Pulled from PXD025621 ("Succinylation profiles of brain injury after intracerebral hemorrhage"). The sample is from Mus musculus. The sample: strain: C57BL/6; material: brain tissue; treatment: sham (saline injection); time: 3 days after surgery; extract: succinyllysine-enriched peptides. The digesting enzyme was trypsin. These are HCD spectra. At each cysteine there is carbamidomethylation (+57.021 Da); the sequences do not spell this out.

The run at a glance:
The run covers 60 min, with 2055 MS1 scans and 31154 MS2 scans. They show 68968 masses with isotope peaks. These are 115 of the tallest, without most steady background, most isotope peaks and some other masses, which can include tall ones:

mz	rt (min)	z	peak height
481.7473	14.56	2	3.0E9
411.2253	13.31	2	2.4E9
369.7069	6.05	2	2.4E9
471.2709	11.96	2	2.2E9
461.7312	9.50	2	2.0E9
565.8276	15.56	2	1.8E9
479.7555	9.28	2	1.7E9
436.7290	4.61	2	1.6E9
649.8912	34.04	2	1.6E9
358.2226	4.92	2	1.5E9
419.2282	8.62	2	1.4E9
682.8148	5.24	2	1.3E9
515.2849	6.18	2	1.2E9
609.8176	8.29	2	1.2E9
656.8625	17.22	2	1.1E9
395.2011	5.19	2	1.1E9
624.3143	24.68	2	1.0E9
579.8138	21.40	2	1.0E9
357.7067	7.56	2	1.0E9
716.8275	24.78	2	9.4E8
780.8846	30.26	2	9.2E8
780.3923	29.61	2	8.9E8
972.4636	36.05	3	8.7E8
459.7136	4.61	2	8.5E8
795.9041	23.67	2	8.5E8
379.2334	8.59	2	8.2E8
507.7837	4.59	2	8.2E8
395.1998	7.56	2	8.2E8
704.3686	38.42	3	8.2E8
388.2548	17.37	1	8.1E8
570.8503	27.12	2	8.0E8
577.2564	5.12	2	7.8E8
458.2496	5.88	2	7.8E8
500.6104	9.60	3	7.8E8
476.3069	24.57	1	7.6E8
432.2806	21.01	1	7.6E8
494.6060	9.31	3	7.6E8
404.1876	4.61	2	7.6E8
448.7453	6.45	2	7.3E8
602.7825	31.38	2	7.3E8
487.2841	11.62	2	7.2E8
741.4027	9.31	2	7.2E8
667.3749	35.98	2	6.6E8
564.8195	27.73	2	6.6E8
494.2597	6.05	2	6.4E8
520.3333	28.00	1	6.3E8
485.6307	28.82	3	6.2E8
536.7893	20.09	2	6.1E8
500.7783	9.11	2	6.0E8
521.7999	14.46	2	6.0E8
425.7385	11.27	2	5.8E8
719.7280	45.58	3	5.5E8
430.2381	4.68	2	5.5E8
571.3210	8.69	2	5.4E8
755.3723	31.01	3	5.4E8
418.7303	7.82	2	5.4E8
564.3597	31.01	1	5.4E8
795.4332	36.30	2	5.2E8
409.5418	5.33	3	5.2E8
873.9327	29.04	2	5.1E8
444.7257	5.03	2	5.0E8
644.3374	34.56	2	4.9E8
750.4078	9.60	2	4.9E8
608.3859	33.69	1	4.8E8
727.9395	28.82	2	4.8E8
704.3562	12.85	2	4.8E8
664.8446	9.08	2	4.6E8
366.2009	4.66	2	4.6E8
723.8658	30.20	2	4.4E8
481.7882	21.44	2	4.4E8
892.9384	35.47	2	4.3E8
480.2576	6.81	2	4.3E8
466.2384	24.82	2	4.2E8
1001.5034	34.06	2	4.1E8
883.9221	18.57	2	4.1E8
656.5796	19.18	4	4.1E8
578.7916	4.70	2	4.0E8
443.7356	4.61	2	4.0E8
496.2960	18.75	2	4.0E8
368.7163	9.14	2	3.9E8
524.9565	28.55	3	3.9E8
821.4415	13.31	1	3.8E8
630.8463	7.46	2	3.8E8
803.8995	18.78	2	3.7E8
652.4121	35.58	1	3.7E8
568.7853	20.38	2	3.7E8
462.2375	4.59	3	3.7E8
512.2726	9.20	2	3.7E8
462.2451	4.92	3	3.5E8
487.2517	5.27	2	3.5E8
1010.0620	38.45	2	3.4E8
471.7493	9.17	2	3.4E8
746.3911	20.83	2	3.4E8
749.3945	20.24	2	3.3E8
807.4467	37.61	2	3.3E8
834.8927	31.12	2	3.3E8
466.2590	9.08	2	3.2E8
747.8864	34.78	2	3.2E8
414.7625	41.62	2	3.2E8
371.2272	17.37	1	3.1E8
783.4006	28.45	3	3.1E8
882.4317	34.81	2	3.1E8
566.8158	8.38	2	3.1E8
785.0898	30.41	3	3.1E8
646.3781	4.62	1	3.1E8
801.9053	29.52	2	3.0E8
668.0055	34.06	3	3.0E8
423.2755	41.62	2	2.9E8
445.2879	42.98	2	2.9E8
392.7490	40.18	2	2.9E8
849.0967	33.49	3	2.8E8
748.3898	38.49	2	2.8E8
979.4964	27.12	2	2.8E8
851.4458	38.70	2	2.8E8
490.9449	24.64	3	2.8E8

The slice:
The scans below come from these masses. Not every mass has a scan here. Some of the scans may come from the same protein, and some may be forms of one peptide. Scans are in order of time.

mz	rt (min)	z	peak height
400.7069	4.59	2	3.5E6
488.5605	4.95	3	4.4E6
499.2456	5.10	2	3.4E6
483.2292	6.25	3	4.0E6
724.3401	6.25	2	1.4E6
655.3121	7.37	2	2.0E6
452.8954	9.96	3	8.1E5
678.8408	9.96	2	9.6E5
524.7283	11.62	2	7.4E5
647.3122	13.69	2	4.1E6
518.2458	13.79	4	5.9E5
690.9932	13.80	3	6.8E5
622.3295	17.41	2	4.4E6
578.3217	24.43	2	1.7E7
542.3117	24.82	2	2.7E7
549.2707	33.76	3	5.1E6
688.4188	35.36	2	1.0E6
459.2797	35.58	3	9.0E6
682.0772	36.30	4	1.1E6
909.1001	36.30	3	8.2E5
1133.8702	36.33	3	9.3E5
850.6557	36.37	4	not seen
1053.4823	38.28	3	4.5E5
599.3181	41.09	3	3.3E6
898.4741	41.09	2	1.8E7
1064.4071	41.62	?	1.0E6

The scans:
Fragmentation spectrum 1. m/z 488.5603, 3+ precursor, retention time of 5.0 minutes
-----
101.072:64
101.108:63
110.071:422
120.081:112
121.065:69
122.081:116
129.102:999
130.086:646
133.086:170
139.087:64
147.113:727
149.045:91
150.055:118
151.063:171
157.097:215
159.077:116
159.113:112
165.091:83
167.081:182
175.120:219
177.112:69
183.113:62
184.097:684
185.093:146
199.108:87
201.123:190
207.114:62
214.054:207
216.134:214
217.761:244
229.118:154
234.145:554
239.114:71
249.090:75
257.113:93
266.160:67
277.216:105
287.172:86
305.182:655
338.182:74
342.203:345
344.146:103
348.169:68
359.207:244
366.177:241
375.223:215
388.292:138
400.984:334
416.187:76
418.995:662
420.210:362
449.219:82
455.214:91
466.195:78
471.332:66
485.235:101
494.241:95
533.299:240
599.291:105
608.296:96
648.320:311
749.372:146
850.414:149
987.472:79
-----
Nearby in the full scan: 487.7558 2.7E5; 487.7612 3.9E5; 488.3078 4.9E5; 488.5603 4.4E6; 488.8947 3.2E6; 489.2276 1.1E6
Fragment annotation:
129.102: y_1-H2O
147.113: y_1
305.182: y_3
130.086: y_1-NH3
234.145: y_2
110.071: H immonium
420.210: y_4
648.320: y_6
366.177: int. K[+100.0160]H
216.134: y_2-H2O
201.123: int. DL-CO
229.118: int. DL
850.414: y_8
749.372: y_7
185.093: b_2-CH4SO
159.077: int. AS
599.291: y_10-H2O^2
344.146: int. DLD
485.235: y_9-H2O^2
608.296: y_10^2
494.241: y_9^2
287.172: y_3-H2O
987.472: y_9
466.195: b_7^2
249.090: b_2
338.182: int. K[+100.0160]H-CO
239.114: int. HT
101.108: K immonium
Likeliest peptide: TM[+15.9949]K[+100.0160]HTTDLDASK (very strong, 99%)

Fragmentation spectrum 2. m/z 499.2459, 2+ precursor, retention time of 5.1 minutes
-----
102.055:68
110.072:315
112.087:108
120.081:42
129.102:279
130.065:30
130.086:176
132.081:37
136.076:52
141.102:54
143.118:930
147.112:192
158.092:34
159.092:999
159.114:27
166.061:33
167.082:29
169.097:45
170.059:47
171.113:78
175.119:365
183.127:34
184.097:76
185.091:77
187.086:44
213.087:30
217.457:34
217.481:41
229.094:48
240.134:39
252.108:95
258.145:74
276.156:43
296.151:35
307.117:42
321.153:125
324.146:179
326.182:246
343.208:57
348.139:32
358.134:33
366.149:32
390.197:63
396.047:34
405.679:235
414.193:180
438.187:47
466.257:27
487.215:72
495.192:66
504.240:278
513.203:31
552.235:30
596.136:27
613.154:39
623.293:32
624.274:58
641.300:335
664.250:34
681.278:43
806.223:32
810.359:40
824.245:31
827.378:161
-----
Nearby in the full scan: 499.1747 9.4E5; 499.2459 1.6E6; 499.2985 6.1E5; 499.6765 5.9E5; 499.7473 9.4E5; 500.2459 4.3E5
Fragment annotation:
159.092: W immonium
143.118: a_2
641.300: y_5
110.072: H immonium
129.102: y_1-H2O
504.240: y_4
405.679: y_6-NH3^2
147.112: y_1
414.193: y_6^2
324.146: int. WH
130.086: y_1-NH3
827.378: y_6
321.153: y_5^2
252.108: int. HN
171.113: b_2
258.145: y_2-H2O
487.215: y_4-NH3
102.055: E immonium
495.192: int. HNNE
390.197: y_3
624.274: y_5-NH3
229.094: int. NN
438.187: int. WHN
276.156: y_2
810.359: y_6-NH3
296.151: int. WH-CO
358.134: int. NNE
366.149: int. HNN
623.293: y_5-H2O
552.235: int. WHNN
Likeliest peptide: GIWHNNEK (very strong, 99%)

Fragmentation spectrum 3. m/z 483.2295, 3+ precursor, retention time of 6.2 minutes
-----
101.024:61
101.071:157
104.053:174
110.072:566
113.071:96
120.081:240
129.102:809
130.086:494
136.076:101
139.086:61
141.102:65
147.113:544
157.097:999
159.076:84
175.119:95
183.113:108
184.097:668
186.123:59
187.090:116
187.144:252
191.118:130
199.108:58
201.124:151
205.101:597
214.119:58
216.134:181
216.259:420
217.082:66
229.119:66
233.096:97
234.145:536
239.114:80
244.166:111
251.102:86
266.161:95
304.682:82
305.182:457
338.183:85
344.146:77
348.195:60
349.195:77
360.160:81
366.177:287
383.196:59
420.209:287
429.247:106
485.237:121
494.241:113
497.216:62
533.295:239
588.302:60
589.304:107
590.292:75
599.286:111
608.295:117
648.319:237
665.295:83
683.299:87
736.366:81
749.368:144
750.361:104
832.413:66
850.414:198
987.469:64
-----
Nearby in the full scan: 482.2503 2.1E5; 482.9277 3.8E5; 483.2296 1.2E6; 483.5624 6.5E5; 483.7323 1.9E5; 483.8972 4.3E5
Against scan 1, the neutral mass is about 15.99 Da lighter. Recurring here: scan 1's y_3, y_4, y_6, y_7, y_8, y_9, y_9^2 and y_10^2. Moved by the same mass: scan 1's b_2 to 233.096.
Fragment annotation:
129.102: y_1-H2O
205.101: a_2
110.072: H immonium
147.113: y_1
234.145: y_2
130.086: y_1-NH3
305.182: y_3
366.177: int. K[+100.0160]H
420.209: y_4
533.295: y_5
648.319: y_6
850.414: y_8
216.134: y_2-H2O
104.053: M immonium
201.124: int. DL-CO
749.368: y_7
485.237: y_9-H2O^2
608.295: y_10^2
494.241: y_9^2
599.286: y_10-H2O^2
233.096: b_2
338.183: int. K[+100.0160]H-CO
159.076: int. AS
360.160: int. MK[+100.0160]
239.114: int. HT
344.146: int. DLD
229.119: int. DL
217.082: int. TD
987.469: y_9
497.216: int. MK[+100.0160]H
Likeliest peptide: TMK[+100.0160]HTTDLDASK (very strong, 99%)

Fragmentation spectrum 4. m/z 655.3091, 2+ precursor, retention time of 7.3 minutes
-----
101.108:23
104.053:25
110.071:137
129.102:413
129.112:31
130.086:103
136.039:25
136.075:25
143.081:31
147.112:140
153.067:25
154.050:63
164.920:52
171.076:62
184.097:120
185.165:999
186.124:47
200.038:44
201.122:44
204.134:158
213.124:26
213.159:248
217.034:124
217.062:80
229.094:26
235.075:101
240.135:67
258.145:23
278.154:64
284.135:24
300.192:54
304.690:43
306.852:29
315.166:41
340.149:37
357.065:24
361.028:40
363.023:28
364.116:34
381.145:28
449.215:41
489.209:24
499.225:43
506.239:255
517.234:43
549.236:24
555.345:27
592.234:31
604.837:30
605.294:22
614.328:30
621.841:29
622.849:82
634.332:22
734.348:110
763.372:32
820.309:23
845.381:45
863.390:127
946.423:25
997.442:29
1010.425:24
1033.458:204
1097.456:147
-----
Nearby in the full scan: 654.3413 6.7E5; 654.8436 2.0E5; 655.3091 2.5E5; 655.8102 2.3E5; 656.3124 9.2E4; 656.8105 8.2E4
Fragment annotation:
185.165: a_2
129.102: y_1-H2O
506.239: y_5
213.159: b_2
1033.458: y_9-CH4SO
1097.456: y_9
147.112: y_1
863.390: y_7
734.348: y_6
130.086: y_1-NH3
235.075: int. SM[+15.9949]
217.062: int. SM[+15.9949]-H2O
278.154: y_2
300.192: b_3
845.381: y_7-H2O
201.122: int. IS
517.234: y_9-CH4SO^2
449.215: y_4
364.116: int. SM[+15.9949]E
229.094: int. GGN
104.053: M immonium
946.423: y_8-CH4SO
549.236: y_9^2
489.209: y_5-NH3
1010.425: y_8
101.108: K immonium
Likeliest peptide: VISM[+15.9949]EK[+100.0160]GGNMK (very strong, 99%)

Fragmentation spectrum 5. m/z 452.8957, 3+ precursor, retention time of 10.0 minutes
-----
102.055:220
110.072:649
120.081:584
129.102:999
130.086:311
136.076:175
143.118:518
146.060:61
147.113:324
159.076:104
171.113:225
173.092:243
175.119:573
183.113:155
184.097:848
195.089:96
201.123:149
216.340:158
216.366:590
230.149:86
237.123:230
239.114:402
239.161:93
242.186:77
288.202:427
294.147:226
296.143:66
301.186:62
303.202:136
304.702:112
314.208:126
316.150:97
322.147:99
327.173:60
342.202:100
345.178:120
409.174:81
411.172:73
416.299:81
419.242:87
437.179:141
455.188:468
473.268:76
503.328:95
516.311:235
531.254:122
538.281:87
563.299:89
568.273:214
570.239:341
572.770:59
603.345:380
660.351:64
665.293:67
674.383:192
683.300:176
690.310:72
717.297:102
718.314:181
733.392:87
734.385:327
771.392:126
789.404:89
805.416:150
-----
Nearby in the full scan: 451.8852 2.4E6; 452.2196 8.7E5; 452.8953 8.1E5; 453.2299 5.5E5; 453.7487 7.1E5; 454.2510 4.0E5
Fragment annotation:
110.072: H immonium
175.119: y_1
455.188: b_4
288.202: y_2
239.114: b_2
603.345: y_4
516.311: y_3
568.273: b_5
674.383: y_5
683.300: b_6
437.179: b_4-H2O
771.392: y_6-H2O
322.147: b_3-H2O
789.404: y_6
665.293: b_6-H2O
Likeliest peptide: HTTDLDASK[+100.0160]IR (very strong, 99%)

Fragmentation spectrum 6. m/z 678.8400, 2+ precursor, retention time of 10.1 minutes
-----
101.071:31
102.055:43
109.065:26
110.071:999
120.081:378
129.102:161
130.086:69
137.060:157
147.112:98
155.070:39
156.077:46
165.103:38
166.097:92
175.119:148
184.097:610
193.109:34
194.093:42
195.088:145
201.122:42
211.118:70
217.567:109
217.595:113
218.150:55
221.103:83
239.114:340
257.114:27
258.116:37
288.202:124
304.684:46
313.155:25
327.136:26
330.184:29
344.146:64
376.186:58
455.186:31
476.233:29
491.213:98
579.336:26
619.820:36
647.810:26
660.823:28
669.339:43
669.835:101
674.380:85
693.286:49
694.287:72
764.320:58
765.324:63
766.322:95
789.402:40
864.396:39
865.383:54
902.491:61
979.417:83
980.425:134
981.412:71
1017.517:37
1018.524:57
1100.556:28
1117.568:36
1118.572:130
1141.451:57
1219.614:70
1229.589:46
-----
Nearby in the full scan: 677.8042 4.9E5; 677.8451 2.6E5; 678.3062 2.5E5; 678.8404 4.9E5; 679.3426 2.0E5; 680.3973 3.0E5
Same neutral mass as scan 5, in a different charge state and at about the same time. Recurring here: that scan's b_2, b_4, y_1, y_2, y_5 and y_6.
Fragment annotation:
110.071: H immonium
239.114: b_2
175.119: y_1
1118.572: y_9
288.202: y_2
669.835: precursor-H2O^2
674.380: y_5
221.103: b_2-H2O
211.118: a_2
1219.614: y_10
344.146: int. DLD
902.491: y_7
789.402: y_6
1017.517: y_8
455.186: b_4
1100.556: y_9-H2O
Likeliest peptide: HTTDLDASK[+100.0160]IR (very strong, 99%)

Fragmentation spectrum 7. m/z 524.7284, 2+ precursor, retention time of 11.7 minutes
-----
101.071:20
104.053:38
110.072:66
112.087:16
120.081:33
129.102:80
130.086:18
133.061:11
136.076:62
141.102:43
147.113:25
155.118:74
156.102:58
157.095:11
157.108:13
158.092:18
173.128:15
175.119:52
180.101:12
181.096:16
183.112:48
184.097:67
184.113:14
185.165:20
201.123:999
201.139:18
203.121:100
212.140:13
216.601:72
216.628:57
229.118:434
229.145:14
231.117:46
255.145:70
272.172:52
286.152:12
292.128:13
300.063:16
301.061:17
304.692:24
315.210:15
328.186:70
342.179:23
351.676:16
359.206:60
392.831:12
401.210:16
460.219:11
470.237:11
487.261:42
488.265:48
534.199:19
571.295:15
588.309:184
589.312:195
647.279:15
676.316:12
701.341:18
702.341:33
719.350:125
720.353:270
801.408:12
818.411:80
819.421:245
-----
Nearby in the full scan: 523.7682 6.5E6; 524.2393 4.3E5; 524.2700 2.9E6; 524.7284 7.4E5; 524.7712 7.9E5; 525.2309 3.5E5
Fragment annotation: nothing assigned
Likeliest peptide: unknown

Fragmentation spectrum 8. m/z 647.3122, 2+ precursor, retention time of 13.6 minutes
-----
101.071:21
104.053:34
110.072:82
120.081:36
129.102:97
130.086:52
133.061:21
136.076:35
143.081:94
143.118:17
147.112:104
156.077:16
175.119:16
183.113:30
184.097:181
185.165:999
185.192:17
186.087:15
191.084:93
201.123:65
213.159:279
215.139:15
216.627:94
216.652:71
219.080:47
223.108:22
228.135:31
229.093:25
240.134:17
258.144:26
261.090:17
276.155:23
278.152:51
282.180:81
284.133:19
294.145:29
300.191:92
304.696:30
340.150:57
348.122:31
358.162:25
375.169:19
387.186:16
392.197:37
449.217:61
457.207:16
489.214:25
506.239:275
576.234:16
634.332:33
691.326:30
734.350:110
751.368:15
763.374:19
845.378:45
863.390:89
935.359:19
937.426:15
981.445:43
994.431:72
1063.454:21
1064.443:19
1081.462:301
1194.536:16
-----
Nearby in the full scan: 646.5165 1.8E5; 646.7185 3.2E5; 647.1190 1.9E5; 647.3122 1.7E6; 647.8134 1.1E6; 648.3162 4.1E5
Compared with scan 4, this peptide measures about 15.99 Da lighter. Recurring here: that scan's b_2, b_3, y_1, y_2, y_4, y_5, y_6 and y_7. Moved by the same mass: that scan's y_8 to 994.431, y_9 to 1081.462.
Fragment annotation:
185.165: a_2
1081.462: y_9
213.159: b_2
506.239: y_5
734.350: y_6
147.112: y_1
129.102: y_1-H2O
191.084: int. SM-CO
300.191: b_3
863.390: y_7
282.180: b_3-H2O
994.431: y_8
201.123: int. IS
449.217: y_4
340.150: int. EK[+100.0160]-H2O
130.086: y_1-NH3
278.152: y_2
219.080: int. SM
845.378: y_7-H2O
392.197: y_3
104.053: M immonium
348.122: int. SME
183.113: int. IS-H2O
489.214: y_5-NH3
229.093: int. GGN
358.162: int. EK[+100.0160]
1063.454: y_9-H2O
1064.443: y_9-NH3
375.169: y_3-NH3
261.090: int. ME
1194.536: y_10
576.234: int. SMEK[+100.0160]
Likeliest peptide: VISMEK[+100.0160]GGNMK (very strong, 99%)

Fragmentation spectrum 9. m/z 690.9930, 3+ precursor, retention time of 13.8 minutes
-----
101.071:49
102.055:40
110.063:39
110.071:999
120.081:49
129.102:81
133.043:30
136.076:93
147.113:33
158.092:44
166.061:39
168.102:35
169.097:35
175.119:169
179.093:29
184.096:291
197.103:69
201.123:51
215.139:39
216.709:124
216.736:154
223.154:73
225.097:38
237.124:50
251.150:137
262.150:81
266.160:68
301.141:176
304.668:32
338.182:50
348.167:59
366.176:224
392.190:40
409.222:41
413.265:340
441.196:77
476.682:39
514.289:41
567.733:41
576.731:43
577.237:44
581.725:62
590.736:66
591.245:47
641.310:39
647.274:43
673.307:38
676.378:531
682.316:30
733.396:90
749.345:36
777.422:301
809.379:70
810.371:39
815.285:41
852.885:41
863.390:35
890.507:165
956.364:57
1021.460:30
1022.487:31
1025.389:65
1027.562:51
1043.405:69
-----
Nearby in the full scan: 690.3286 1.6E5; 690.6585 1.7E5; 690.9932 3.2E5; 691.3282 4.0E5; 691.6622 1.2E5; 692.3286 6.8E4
Fragment annotation:
110.071: H immonium
676.378: y_6
777.422: y_7
366.176: b_2
175.119: y_1
890.507: y_8
251.150: int. HL
136.076: Y immonium
223.154: int. HL-CO
1043.405: b_8
197.103: int. SH-CO
590.736: b_9^2
1025.389: b_8-H2O
581.725: b_9-H2O^2
348.167: b_2-H2O
956.364: b_7
201.123: a_1
1027.562: y_9
338.182: a_2
158.092: y_1-NH3
577.237: b_4-NH3
647.274: b_10^2
852.885: y_15^2
514.289: y_9^2
409.222: y_3
392.190: y_3-NH3
215.139: int. LT
225.097: int. SH
169.097: int. PA
133.043: C(cam) immonium
Likeliest peptide: K[+100.0160]HNNCMASHLTPAVYAR via the M+1 peak (strong, 90%)

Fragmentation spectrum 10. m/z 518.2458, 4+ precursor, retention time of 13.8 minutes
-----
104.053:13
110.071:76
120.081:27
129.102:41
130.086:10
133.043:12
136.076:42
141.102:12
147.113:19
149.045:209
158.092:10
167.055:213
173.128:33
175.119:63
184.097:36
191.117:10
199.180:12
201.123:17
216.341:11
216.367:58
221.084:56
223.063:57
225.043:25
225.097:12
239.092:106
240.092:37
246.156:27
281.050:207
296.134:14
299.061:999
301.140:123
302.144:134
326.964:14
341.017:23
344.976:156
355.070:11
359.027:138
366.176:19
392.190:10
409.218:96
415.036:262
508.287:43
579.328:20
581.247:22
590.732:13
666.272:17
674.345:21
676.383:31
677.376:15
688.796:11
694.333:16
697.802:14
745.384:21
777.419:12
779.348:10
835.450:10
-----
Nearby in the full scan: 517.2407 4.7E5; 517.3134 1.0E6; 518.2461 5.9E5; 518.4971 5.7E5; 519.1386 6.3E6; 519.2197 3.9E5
Fragment annotation:
409.218: y_3
110.071: H immonium
175.119: y_1
508.287: y_4
136.076: Y immonium
676.383: y_6
246.156: y_2
579.328: y_5
366.176: b_2
201.123: a_1
697.802: b_11^2
590.732: b_9^2
104.053: M immonium
777.419: y_7
133.043: C(cam) immonium
688.796: b_11-H2O^2
392.190: y_3-NH3
158.092: y_1-NH3
Likeliest peptide: K[+100.0160]HNNCMASHLTPAVYAR (strong, 90%)

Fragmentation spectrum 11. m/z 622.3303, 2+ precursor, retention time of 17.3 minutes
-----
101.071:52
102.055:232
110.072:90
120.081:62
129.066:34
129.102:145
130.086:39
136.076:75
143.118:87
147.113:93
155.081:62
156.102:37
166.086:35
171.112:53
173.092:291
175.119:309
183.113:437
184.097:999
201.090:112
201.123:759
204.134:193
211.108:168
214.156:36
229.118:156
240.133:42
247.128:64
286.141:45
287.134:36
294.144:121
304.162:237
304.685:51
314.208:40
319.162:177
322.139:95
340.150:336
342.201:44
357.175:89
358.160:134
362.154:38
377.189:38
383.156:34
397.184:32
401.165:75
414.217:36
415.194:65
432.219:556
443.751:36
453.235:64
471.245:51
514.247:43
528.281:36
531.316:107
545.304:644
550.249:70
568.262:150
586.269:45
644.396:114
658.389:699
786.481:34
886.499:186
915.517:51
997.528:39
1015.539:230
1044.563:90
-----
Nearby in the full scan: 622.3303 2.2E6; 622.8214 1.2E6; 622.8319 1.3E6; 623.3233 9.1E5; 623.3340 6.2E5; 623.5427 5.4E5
Fragment annotation:
201.123: a_2
658.389: y_5
545.304: y_4
432.219: y_3
340.150: b_3-H2O
175.119: y_1
304.162: y_2
102.055: a_1
1015.539: y_7
886.499: y_6
211.108: b_2-H2O
229.118: b_2
568.262: b_4-H2O
358.160: b_3
415.194: y_3-NH3
453.235: int. EK[+100.0160]L-H2O
101.071: Q immonium
471.245: int. EK[+100.0160]L
586.269: b_4
342.201: int. K[+100.0160]L
314.208: int. K[+100.0160]L-CO
997.528: y_7-H2O
528.281: y_4-NH3
443.751: y_6^2
287.134: y_2-NH3
Likeliest peptide: EVEK[+100.0160]LIQER (very strong, 99%)

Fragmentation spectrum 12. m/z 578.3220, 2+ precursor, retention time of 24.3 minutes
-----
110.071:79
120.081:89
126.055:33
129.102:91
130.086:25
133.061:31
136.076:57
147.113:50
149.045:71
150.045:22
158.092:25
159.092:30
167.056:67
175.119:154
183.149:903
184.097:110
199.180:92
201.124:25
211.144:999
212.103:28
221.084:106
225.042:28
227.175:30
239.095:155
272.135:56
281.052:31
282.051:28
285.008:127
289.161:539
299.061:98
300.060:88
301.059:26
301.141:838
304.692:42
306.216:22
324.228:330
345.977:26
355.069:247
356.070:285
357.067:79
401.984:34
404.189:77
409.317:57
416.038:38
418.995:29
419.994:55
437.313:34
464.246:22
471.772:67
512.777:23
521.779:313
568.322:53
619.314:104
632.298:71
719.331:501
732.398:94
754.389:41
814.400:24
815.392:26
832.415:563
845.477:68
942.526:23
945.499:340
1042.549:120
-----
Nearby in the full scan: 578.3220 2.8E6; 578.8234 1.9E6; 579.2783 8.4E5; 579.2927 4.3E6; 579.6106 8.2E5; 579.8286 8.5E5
Fragment annotation:
211.144: b_2
183.149: a_2
832.415: y_6
289.161: y_2
719.331: y_5
945.499: y_7
324.228: b_3
521.779: y_8^2
175.119: y_1
1042.549: y_8
199.180: int. LL-CO
404.189: y_3
632.298: y_4
409.317: a_4
272.135: y_2-NH3
437.313: b_4
227.175: int. LL
815.392: y_6-NH3
201.124: int. LS
158.092: y_1-NH3
814.400: y_6-H2O
512.777: y_8-H2O^2
306.216: b_3-H2O
464.246: y_7-H2O^2
Likeliest peptide: LPLLSK[+100.0160]DNR (very strong, 99%)

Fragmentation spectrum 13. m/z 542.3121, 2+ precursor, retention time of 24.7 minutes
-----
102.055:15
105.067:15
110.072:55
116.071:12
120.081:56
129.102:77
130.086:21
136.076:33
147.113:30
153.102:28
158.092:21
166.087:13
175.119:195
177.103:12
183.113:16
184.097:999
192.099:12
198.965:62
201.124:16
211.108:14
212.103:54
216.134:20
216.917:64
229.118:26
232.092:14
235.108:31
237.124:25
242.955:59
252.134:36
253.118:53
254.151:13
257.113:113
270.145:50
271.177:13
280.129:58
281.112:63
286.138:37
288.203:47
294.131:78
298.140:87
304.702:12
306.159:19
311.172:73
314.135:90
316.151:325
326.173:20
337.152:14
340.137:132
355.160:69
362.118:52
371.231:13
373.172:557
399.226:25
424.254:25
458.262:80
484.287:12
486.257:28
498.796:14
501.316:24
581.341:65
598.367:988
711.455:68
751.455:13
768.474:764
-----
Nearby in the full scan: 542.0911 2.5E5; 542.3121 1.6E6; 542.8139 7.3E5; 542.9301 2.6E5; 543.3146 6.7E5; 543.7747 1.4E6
Fragment annotation:
598.367: y_5
768.474: y_7
373.172: b_3
316.151: b_2
175.119: y_1
298.140: b_2-H2O
458.262: a_4
311.172: int. PNV
355.160: b_3-H2O
711.455: y_6
581.341: y_5-NH3
212.103: int. PN
288.203: y_2
286.138: int. K[+100.0160]G
486.257: b_4
424.254: int. IPNV
399.226: int. K[+100.0160]GI
501.316: y_4
158.092: y_1-NH3
498.796: y_8^2
271.177: y_2-NH3
484.287: y_4-NH3
Likeliest peptide: SK[+100.0160]GIPNVLR (strong, 90%)

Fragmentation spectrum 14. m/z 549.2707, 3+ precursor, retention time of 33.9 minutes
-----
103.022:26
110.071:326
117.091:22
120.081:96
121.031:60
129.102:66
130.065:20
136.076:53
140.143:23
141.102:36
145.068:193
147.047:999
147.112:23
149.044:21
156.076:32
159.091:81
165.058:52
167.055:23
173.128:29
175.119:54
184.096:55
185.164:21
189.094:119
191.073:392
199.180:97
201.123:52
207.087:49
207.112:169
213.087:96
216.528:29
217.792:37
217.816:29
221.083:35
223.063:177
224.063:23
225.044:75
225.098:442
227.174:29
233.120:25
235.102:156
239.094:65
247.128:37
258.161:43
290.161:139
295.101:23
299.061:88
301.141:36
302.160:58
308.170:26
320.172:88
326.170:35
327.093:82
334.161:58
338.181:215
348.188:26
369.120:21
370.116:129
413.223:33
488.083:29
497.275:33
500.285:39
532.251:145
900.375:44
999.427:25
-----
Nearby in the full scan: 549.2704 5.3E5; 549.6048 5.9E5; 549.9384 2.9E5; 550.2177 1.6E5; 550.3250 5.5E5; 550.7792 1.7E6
Fragment annotation: nothing assigned
Likeliest peptide: no reliable match

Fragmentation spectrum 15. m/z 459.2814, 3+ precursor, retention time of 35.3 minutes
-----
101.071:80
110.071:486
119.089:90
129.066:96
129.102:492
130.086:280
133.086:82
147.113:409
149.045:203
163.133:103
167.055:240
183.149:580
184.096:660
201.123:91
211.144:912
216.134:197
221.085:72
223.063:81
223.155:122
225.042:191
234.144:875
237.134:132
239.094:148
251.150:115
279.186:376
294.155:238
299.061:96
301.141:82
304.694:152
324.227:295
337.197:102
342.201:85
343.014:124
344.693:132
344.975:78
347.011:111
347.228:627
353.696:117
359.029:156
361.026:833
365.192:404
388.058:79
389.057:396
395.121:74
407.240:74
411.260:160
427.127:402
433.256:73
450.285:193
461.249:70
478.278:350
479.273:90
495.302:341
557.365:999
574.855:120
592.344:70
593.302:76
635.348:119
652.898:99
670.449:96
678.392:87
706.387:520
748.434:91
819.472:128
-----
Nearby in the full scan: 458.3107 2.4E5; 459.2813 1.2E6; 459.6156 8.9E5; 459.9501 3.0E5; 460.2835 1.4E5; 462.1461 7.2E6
Fragment annotation:
557.365: y_5
211.144: int. LP
234.144: y_2
347.228: y_3
183.149: int. LP-CO
706.387: b_6
129.102: y_1-H2O
110.071: H immonium
147.113: y_1
365.192: b_4
279.186: y_5^2
478.278: b_5
324.227: int. LPL
130.086: y_1-NH3
294.155: int. GVH
216.134: y_2-H2O
450.285: a_5
411.260: int. PLLS
237.134: int. VH
344.693: b_6-H2O^2
819.472: b_7
223.155: int. HI-CO
574.855: y_9^2
353.696: b_6^2
251.150: int. HI
337.197: a_4
652.898: y_11^2
670.449: y_6
129.066: b_2
201.123: int. LS
678.392: a_6
342.201: int. IK[+100.0160]
101.071: a_2
407.240: int. GVHI
592.344: int. HIK[+100.0160]L
Likeliest peptide: AGVHIK[+100.0160]LPLLSK (very strong, 99%)

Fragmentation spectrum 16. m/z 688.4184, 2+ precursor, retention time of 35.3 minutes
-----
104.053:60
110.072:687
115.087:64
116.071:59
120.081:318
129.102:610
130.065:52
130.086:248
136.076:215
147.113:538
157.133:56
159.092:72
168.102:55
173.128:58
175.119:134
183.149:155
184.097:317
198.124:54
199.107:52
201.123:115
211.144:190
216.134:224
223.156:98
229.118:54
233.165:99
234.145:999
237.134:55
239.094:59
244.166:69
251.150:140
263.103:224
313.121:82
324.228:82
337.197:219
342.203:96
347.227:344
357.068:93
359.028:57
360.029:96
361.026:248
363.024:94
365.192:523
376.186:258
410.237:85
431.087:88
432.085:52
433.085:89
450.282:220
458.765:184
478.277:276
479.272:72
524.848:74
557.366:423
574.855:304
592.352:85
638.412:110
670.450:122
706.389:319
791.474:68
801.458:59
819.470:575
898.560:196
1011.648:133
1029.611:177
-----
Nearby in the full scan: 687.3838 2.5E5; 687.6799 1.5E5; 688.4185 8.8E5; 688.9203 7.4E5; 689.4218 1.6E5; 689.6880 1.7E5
Same neutral mass as scan 15, in a different charge state and at about the same time. The peaks in common include scan 15's b_6, b_7, y_1, y_2, y_3, y_5, y_6 and y_9^2.
Fragment annotation:
234.145: y_2
110.072: H immonium
129.102: y_1-H2O
819.470: b_7
147.113: y_1
365.192: b_4
557.366: y_5
347.227: y_3
706.389: b_6
574.855: y_9^2
478.277: b_5
130.086: y_1-NH3
216.134: y_2-H2O
450.282: a_5
337.197: a_4
898.560: y_7
211.144: int. LP
458.765: b_8^2
1029.611: b_9
183.149: int. LP-CO
251.150: int. HI
1011.648: y_8
670.450: y_6
201.123: int. LS
223.156: int. HI-CO
342.203: int. IK[+100.0160]
410.237: b_7^2
324.228: int. LPL
791.474: a_7
801.458: b_7-H2O
173.128: int. LS-CO
237.134: int. VH
Likeliest peptide: AGVHIK[+100.0160]LPLLSK (very strong, 99%)

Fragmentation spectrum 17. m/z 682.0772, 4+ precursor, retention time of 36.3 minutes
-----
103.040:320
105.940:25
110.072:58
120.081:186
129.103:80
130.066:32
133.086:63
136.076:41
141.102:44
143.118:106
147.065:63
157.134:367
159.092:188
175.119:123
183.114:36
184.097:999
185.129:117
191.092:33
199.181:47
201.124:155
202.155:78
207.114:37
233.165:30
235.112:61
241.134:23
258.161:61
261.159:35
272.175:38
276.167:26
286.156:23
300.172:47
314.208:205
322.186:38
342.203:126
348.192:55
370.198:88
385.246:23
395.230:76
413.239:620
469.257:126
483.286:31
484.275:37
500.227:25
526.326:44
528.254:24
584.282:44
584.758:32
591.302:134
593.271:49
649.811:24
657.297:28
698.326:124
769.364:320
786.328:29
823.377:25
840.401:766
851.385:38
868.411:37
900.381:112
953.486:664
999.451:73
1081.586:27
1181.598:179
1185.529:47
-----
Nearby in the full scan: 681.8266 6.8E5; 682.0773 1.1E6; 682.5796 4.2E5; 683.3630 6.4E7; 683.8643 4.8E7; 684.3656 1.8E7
Fragment annotation:
159.092: W immonium
120.081: F immonium
175.119: y_1
900.381: y_7
143.118: a_2
999.451: y_8
110.072: H immonium
593.271: y_9^2
1185.529: y_9
851.385: b_7
207.114: y_3^2
584.758: y_9-NH3^2
657.297: y_5
276.167: y_2
500.227: y_8^2
528.254: y_4
649.811: y_10^2
Likeliest peptide: GIWHNNEK[+100.0160]SFLIWVNEEDHTR via the M+1 peak (moderate, 75%); or something else (very weak, 25%)

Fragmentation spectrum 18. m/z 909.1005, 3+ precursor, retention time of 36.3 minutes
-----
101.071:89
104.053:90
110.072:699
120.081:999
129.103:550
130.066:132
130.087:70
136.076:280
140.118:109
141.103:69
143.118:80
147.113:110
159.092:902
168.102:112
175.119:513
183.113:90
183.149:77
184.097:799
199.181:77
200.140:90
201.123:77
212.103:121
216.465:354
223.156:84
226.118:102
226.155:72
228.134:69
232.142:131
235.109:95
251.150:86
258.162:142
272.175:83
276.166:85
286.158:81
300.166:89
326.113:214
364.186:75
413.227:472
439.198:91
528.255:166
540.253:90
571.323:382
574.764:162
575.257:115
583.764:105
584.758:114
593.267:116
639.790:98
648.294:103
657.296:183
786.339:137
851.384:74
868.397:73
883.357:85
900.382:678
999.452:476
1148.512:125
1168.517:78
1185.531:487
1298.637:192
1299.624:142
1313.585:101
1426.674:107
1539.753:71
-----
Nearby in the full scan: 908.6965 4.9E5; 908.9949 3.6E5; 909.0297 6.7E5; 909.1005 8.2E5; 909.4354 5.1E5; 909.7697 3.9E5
Fragment annotation:
120.081: F immonium
159.092: W immonium
110.072: H immonium
900.382: y_7
175.119: y_1
1185.531: y_9
999.452: y_8
413.227: y_3
657.296: y_5
528.255: y_4
574.764: b_9-H2O^2
258.162: int. WV-CO
786.339: y_6
1148.512: b_9-H2O
593.267: y_9^2
575.257: b_9-NH3^2
584.758: y_9-NH3^2
1426.674: b_11
583.764: b_9^2
648.294: b_10-H2O^2
1313.585: b_10
235.109: int. SF
540.253: b_8^2
276.166: y_2
883.357: y_7-NH3
286.158: int. WV
143.118: a_2
1168.517: y_9-NH3
851.384: b_7
1539.753: b_12
Likeliest peptide: GIWHNNEK[+100.0160]SFLIWVNEEDHTR via the M+1 peak (strong, 90%)

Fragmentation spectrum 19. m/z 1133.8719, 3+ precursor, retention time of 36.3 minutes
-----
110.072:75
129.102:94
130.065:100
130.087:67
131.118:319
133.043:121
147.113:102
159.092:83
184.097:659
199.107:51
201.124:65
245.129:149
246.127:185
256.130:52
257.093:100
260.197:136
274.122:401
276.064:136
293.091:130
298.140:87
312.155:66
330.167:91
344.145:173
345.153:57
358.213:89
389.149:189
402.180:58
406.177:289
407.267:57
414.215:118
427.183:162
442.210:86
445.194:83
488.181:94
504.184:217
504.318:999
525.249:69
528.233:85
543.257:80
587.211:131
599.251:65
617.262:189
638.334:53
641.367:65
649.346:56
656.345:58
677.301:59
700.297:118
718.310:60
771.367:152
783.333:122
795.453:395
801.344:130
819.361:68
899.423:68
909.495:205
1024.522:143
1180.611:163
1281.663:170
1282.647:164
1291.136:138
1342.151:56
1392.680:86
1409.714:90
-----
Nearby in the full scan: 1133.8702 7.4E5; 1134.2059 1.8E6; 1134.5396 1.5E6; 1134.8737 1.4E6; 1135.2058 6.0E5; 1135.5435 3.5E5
Fragment annotation:
504.318: y_4
274.122: b_2
795.453: y_7
909.495: y_8
389.149: b_3
617.262: b_4
246.127: a_2
344.145: int. DK[+100.0160]
1281.663: y_12
1180.611: y_11
427.183: int. DK[+100.0160]T-H2O
245.129: int. PF
1024.522: y_9
1291.136: y_23^2
260.197: y_2
276.064: int. CD
801.344: b_6-H2O
133.043: C(cam) immonium
700.297: b_5-H2O
147.113: y_1
129.102: y_1-H2O
330.167: int. K[+100.0160]T
1409.714: y_13
358.213: int. PFI
1392.680: y_13-NH3
442.210: int. PTGW
159.092: W immonium
445.194: int. DK[+100.0160]T
543.257: int. PTGWT
110.072: H immonium
819.361: b_6
130.087: y_1-NH3
312.155: int. K[+100.0160]T-H2O
599.251: b_4-H2O
718.310: b_5
402.180: int. QCI
656.345: int. PTGWTL
407.267: y_3
649.346: int. PGHPFI
256.130: int. PTG
199.107: int. TP
Likeliest peptide: LCDK[+100.0160]TTPTGWTLDQCIQTGVDNPGHPFIK (very strong, 99%)

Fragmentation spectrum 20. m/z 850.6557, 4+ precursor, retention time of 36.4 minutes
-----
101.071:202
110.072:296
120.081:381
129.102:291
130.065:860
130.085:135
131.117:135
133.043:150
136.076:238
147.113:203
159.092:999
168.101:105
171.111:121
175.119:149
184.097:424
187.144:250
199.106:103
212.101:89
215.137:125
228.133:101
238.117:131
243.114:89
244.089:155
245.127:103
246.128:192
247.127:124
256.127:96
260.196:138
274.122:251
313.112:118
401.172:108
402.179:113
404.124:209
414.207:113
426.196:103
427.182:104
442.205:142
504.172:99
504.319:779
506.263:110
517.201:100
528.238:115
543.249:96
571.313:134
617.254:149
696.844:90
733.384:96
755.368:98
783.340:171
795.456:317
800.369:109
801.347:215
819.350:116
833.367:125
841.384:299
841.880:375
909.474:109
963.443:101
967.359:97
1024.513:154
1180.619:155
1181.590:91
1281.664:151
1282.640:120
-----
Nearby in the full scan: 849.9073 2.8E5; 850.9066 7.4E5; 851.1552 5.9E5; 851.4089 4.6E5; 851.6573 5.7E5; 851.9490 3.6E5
The same neutral mass as scan 19, at another charge and at about the same time. Shared peaks include that scan's b_6, y_1, y_2, y_4, y_7, y_9, y_11 and y_12.
Fragment annotation:
159.092: W immonium
504.319: y_4
120.081: F immonium
795.456: y_7
110.072: H immonium
129.102: y_1-H2O
274.122: b_2
187.144: int. TL-CO
801.347: b_6-H2O
404.124: int. DQC
147.113: y_1
101.071: Q immonium
246.128: a_2
1180.619: y_11
1024.513: y_9
1281.664: y_12
133.043: C(cam) immonium
617.254: b_4
442.205: int. PTGW
260.196: y_2
130.085: y_1-NH3
238.117: int. PTG-H2O
215.137: int. TL
171.111: int. TP-CO
1282.640: y_23-NH3^2
819.350: b_6
402.179: int. QCI
401.172: b_6-H2O^2
245.127: int. PF
426.196: int. VDNP
199.106: int. TP
256.127: int. PTG
696.844: y_13-NH3^2
212.101: int. NP
Likeliest peptide: LCDK[+100.0160]TTPTGWTLDQCIQTGVDNPGHPFIK (strong, 90%)

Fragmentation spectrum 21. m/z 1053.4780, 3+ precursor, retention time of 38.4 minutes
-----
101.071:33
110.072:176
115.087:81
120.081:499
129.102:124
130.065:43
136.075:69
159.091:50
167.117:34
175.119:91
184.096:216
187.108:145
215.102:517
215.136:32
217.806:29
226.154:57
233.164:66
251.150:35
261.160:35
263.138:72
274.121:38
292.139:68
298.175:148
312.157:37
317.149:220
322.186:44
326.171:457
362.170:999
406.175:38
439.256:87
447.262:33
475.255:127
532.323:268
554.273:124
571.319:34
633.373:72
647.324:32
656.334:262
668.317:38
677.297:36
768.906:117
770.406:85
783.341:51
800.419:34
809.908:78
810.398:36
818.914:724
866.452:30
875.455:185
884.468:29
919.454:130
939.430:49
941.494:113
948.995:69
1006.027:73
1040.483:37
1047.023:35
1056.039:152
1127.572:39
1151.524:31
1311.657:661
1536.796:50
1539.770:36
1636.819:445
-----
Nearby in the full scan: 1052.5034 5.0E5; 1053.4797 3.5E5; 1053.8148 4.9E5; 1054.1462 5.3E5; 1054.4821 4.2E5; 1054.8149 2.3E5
Fragment annotation:
120.081: F immonium
110.072: H immonium
554.273: y_5
263.138: y_2
783.341: y_7
159.091: W immonium
939.430: y_9
668.317: y_6
274.121: b_2
1040.483: y_10
101.071: Q immonium
1151.524: y_11-NH3
Likeliest peptide: LCDK[+100.0160]TTPTGWTLDQCIQTGVDNPGHPF (weak, 40%); or something else (weak, 60%)

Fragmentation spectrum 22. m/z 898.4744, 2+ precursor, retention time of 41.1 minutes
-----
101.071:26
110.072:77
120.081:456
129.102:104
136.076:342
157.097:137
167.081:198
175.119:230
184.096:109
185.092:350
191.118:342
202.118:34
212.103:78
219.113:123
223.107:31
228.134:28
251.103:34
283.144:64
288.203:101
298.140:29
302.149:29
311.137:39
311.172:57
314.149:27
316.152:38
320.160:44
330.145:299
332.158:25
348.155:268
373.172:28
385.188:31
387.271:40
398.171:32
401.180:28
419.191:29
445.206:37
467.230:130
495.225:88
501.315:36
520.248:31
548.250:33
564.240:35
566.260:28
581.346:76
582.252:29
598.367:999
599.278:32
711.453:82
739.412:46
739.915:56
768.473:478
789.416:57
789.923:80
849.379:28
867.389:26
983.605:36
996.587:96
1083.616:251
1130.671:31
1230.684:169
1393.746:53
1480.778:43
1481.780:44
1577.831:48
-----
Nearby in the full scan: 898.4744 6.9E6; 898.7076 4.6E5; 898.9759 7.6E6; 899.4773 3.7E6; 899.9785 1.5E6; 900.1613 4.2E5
Compared with scan 13, the neutral mass is about 712.32 Da heavier. Recurring here: scan 13's y_1, y_2, y_4, y_5, y_6 and y_7.
Fragment annotation:
598.367: y_5
768.473: y_7
120.081: F immonium
185.092: int. PS
136.076: Y immonium
191.118: a_2
330.145: int. PSY-H2O
348.155: int. PSY
1083.616: y_9
175.119: y_1
167.081: int. PS-H2O
1230.684: y_10
157.097: int. PS-CO
219.113: b_2
288.203: y_2
996.587: y_8
495.225: int. FPSY
711.453: y_6
789.923: y_13^2 isotope
212.103: int. PN
581.346: y_5-NH3
283.144: int. YF-CO
311.172: int. PNV
789.416: y_13^2
1393.746: y_11
1577.831: y_13
1481.780: y_12 isotope
1480.778: y_12
387.271: y_3
311.137: int. YF
316.152: int. SK[+100.0160]
501.315: y_4
251.103: int. SY
548.250: b_5-H2O
398.171: int. SYF
385.188: b_4-H2O
223.107: int. SY-CO
298.140: int. SK[+100.0160]-H2O
582.252: int. PSYFS
373.172: int. SK[+100.0160]G
566.260: b_5
314.149: int. FPS-H2O
332.158: int. FPS
Likeliest peptide: AFPSYFSK[+100.0160]GIPNVLR (very strong, 99%)

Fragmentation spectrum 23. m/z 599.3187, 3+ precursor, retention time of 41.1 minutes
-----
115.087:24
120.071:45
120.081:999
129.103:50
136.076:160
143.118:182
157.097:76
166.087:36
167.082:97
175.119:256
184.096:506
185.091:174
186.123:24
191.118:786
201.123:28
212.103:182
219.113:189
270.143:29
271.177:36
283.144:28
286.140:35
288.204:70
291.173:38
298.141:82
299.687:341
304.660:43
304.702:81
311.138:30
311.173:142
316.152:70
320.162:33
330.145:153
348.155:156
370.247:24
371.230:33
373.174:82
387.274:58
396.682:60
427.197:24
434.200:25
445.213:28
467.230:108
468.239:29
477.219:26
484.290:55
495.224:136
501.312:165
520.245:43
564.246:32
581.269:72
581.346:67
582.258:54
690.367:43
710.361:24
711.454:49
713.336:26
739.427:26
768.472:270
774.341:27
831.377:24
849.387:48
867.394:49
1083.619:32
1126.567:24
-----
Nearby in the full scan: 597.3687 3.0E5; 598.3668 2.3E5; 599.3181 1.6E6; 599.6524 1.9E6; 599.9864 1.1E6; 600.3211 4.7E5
The same neutral mass as scan 22, at another charge and at about the same time. Shared peaks include that scan's b_2, y_1, y_2, y_3, y_4, y_6, y_7 and y_9.
Fragment annotation:
120.081: F immonium
191.118: a_2
299.687: y_5^2
768.472: y_7
175.119: y_1
219.113: b_2
212.103: int. PN
185.091: int. PS
501.312: y_4
136.076: Y immonium
348.155: int. PSY
330.145: int. PSY-H2O
311.173: int. PNV
495.224: int. FPSY
167.082: int. PS-H2O
298.141: int. SK[+100.0160]-H2O
373.174: int. SK[+100.0160]G
157.097: int. PS-CO
316.152: int. SK[+100.0160]
288.204: y_2
581.346: y_5-NH3
387.274: y_3
484.290: y_4-NH3
582.258: int. PSYFS
711.454: y_6
520.245: int. FSK[+100.0160]G
291.173: y_5-NH3^2
271.177: y_2-NH3
286.140: int. K[+100.0160]G
1083.619: y_9
311.138: int. YF
283.144: int. YF-CO
713.336: b_6
370.247: y_3-NH3
Likeliest peptide: AFPSYFSK[+100.0160]GIPNVLR (very strong, 99%)

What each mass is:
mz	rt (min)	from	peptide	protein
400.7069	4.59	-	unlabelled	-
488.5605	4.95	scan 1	TM[+15.9949]K[+100.0160]HTTDLDASK	Ckmt1
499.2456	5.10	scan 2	GIWHNNEK	Ckmt1
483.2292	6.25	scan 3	TMK[+100.0160]HTTDLDASK	Ckmt1
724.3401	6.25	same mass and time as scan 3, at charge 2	TMK[+100.0160]HTTDLDASK	Ckmt1
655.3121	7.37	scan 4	VISM[+15.9949]EK[+100.0160]GGNMK	Ckmt1 (or a close relative)
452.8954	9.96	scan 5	HTTDLDASK[+100.0160]IR	Ckmt1
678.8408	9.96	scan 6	HTTDLDASK[+100.0160]IR	Ckmt1
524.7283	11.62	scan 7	unlabelled	-
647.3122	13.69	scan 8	VISMEK[+100.0160]GGNMK	Ckmt1 (or a close relative)
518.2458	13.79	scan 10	K[+100.0160]HNNCMASHLTPAVYAR	Ckmt1
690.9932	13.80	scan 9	K[+100.0160]HNNCMASHLTPAVYAR via the M+1 peak	Ckmt1
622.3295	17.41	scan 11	EVEK[+100.0160]LIQER	Ckmt1
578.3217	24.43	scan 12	LPLLSK[+100.0160]DNR	Ckmt1
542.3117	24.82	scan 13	SK[+100.0160]GIPNVLR	Uqcrq
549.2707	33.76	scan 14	unlabelled	-
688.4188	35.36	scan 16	AGVHIK[+100.0160]LPLLSK	Ckmt1
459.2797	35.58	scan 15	AGVHIK[+100.0160]LPLLSK	Ckmt1
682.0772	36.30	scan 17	GIWHNNEK[+100.0160]SFLIWVNEEDHTR via the M+1 peak (uncertain)	Ckmt1, if the peptide is right
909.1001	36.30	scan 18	GIWHNNEK[+100.0160]SFLIWVNEEDHTR via the M+1 peak	Ckmt1
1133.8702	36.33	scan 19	LCDK[+100.0160]TTPTGWTLDQCIQTGVDNPGHPFIK	Ckmt1
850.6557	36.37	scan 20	LCDK[+100.0160]TTPTGWTLDQCIQTGVDNPGHPFIK	Ckmt1
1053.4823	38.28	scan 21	LCDK[+100.0160]TTPTGWTLDQCIQTGVDNPGHPF (only a guess)	Ckmt1, if the peptide is right
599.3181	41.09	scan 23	AFPSYFSK[+100.0160]GIPNVLR	Uqcrq
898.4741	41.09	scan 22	AFPSYFSK[+100.0160]GIPNVLR	Uqcrq
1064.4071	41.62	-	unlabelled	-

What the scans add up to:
- Scans 1, 2, 3, 4, 5, 6, 8, 9, 10, 11, 12, 15, 16, 18, 19 and 20: 10 peptides of Creatine kinase U-type, mitochondrial (Ckmt1, P30275). These scans cover residues 59-104, 138-151, 250-281, 293-301 and 327-341 of its 418 residues. 1 of the peptides could also come from a close relative. Scans 17 and 21 may belong here too.
- Scans 13, 22 and 23: 2 peptides of Cytochrome b-c1 complex subunit 8 (Uqcrq, Q9CQ69). These scans cover residues 26-40 of its 82 residues.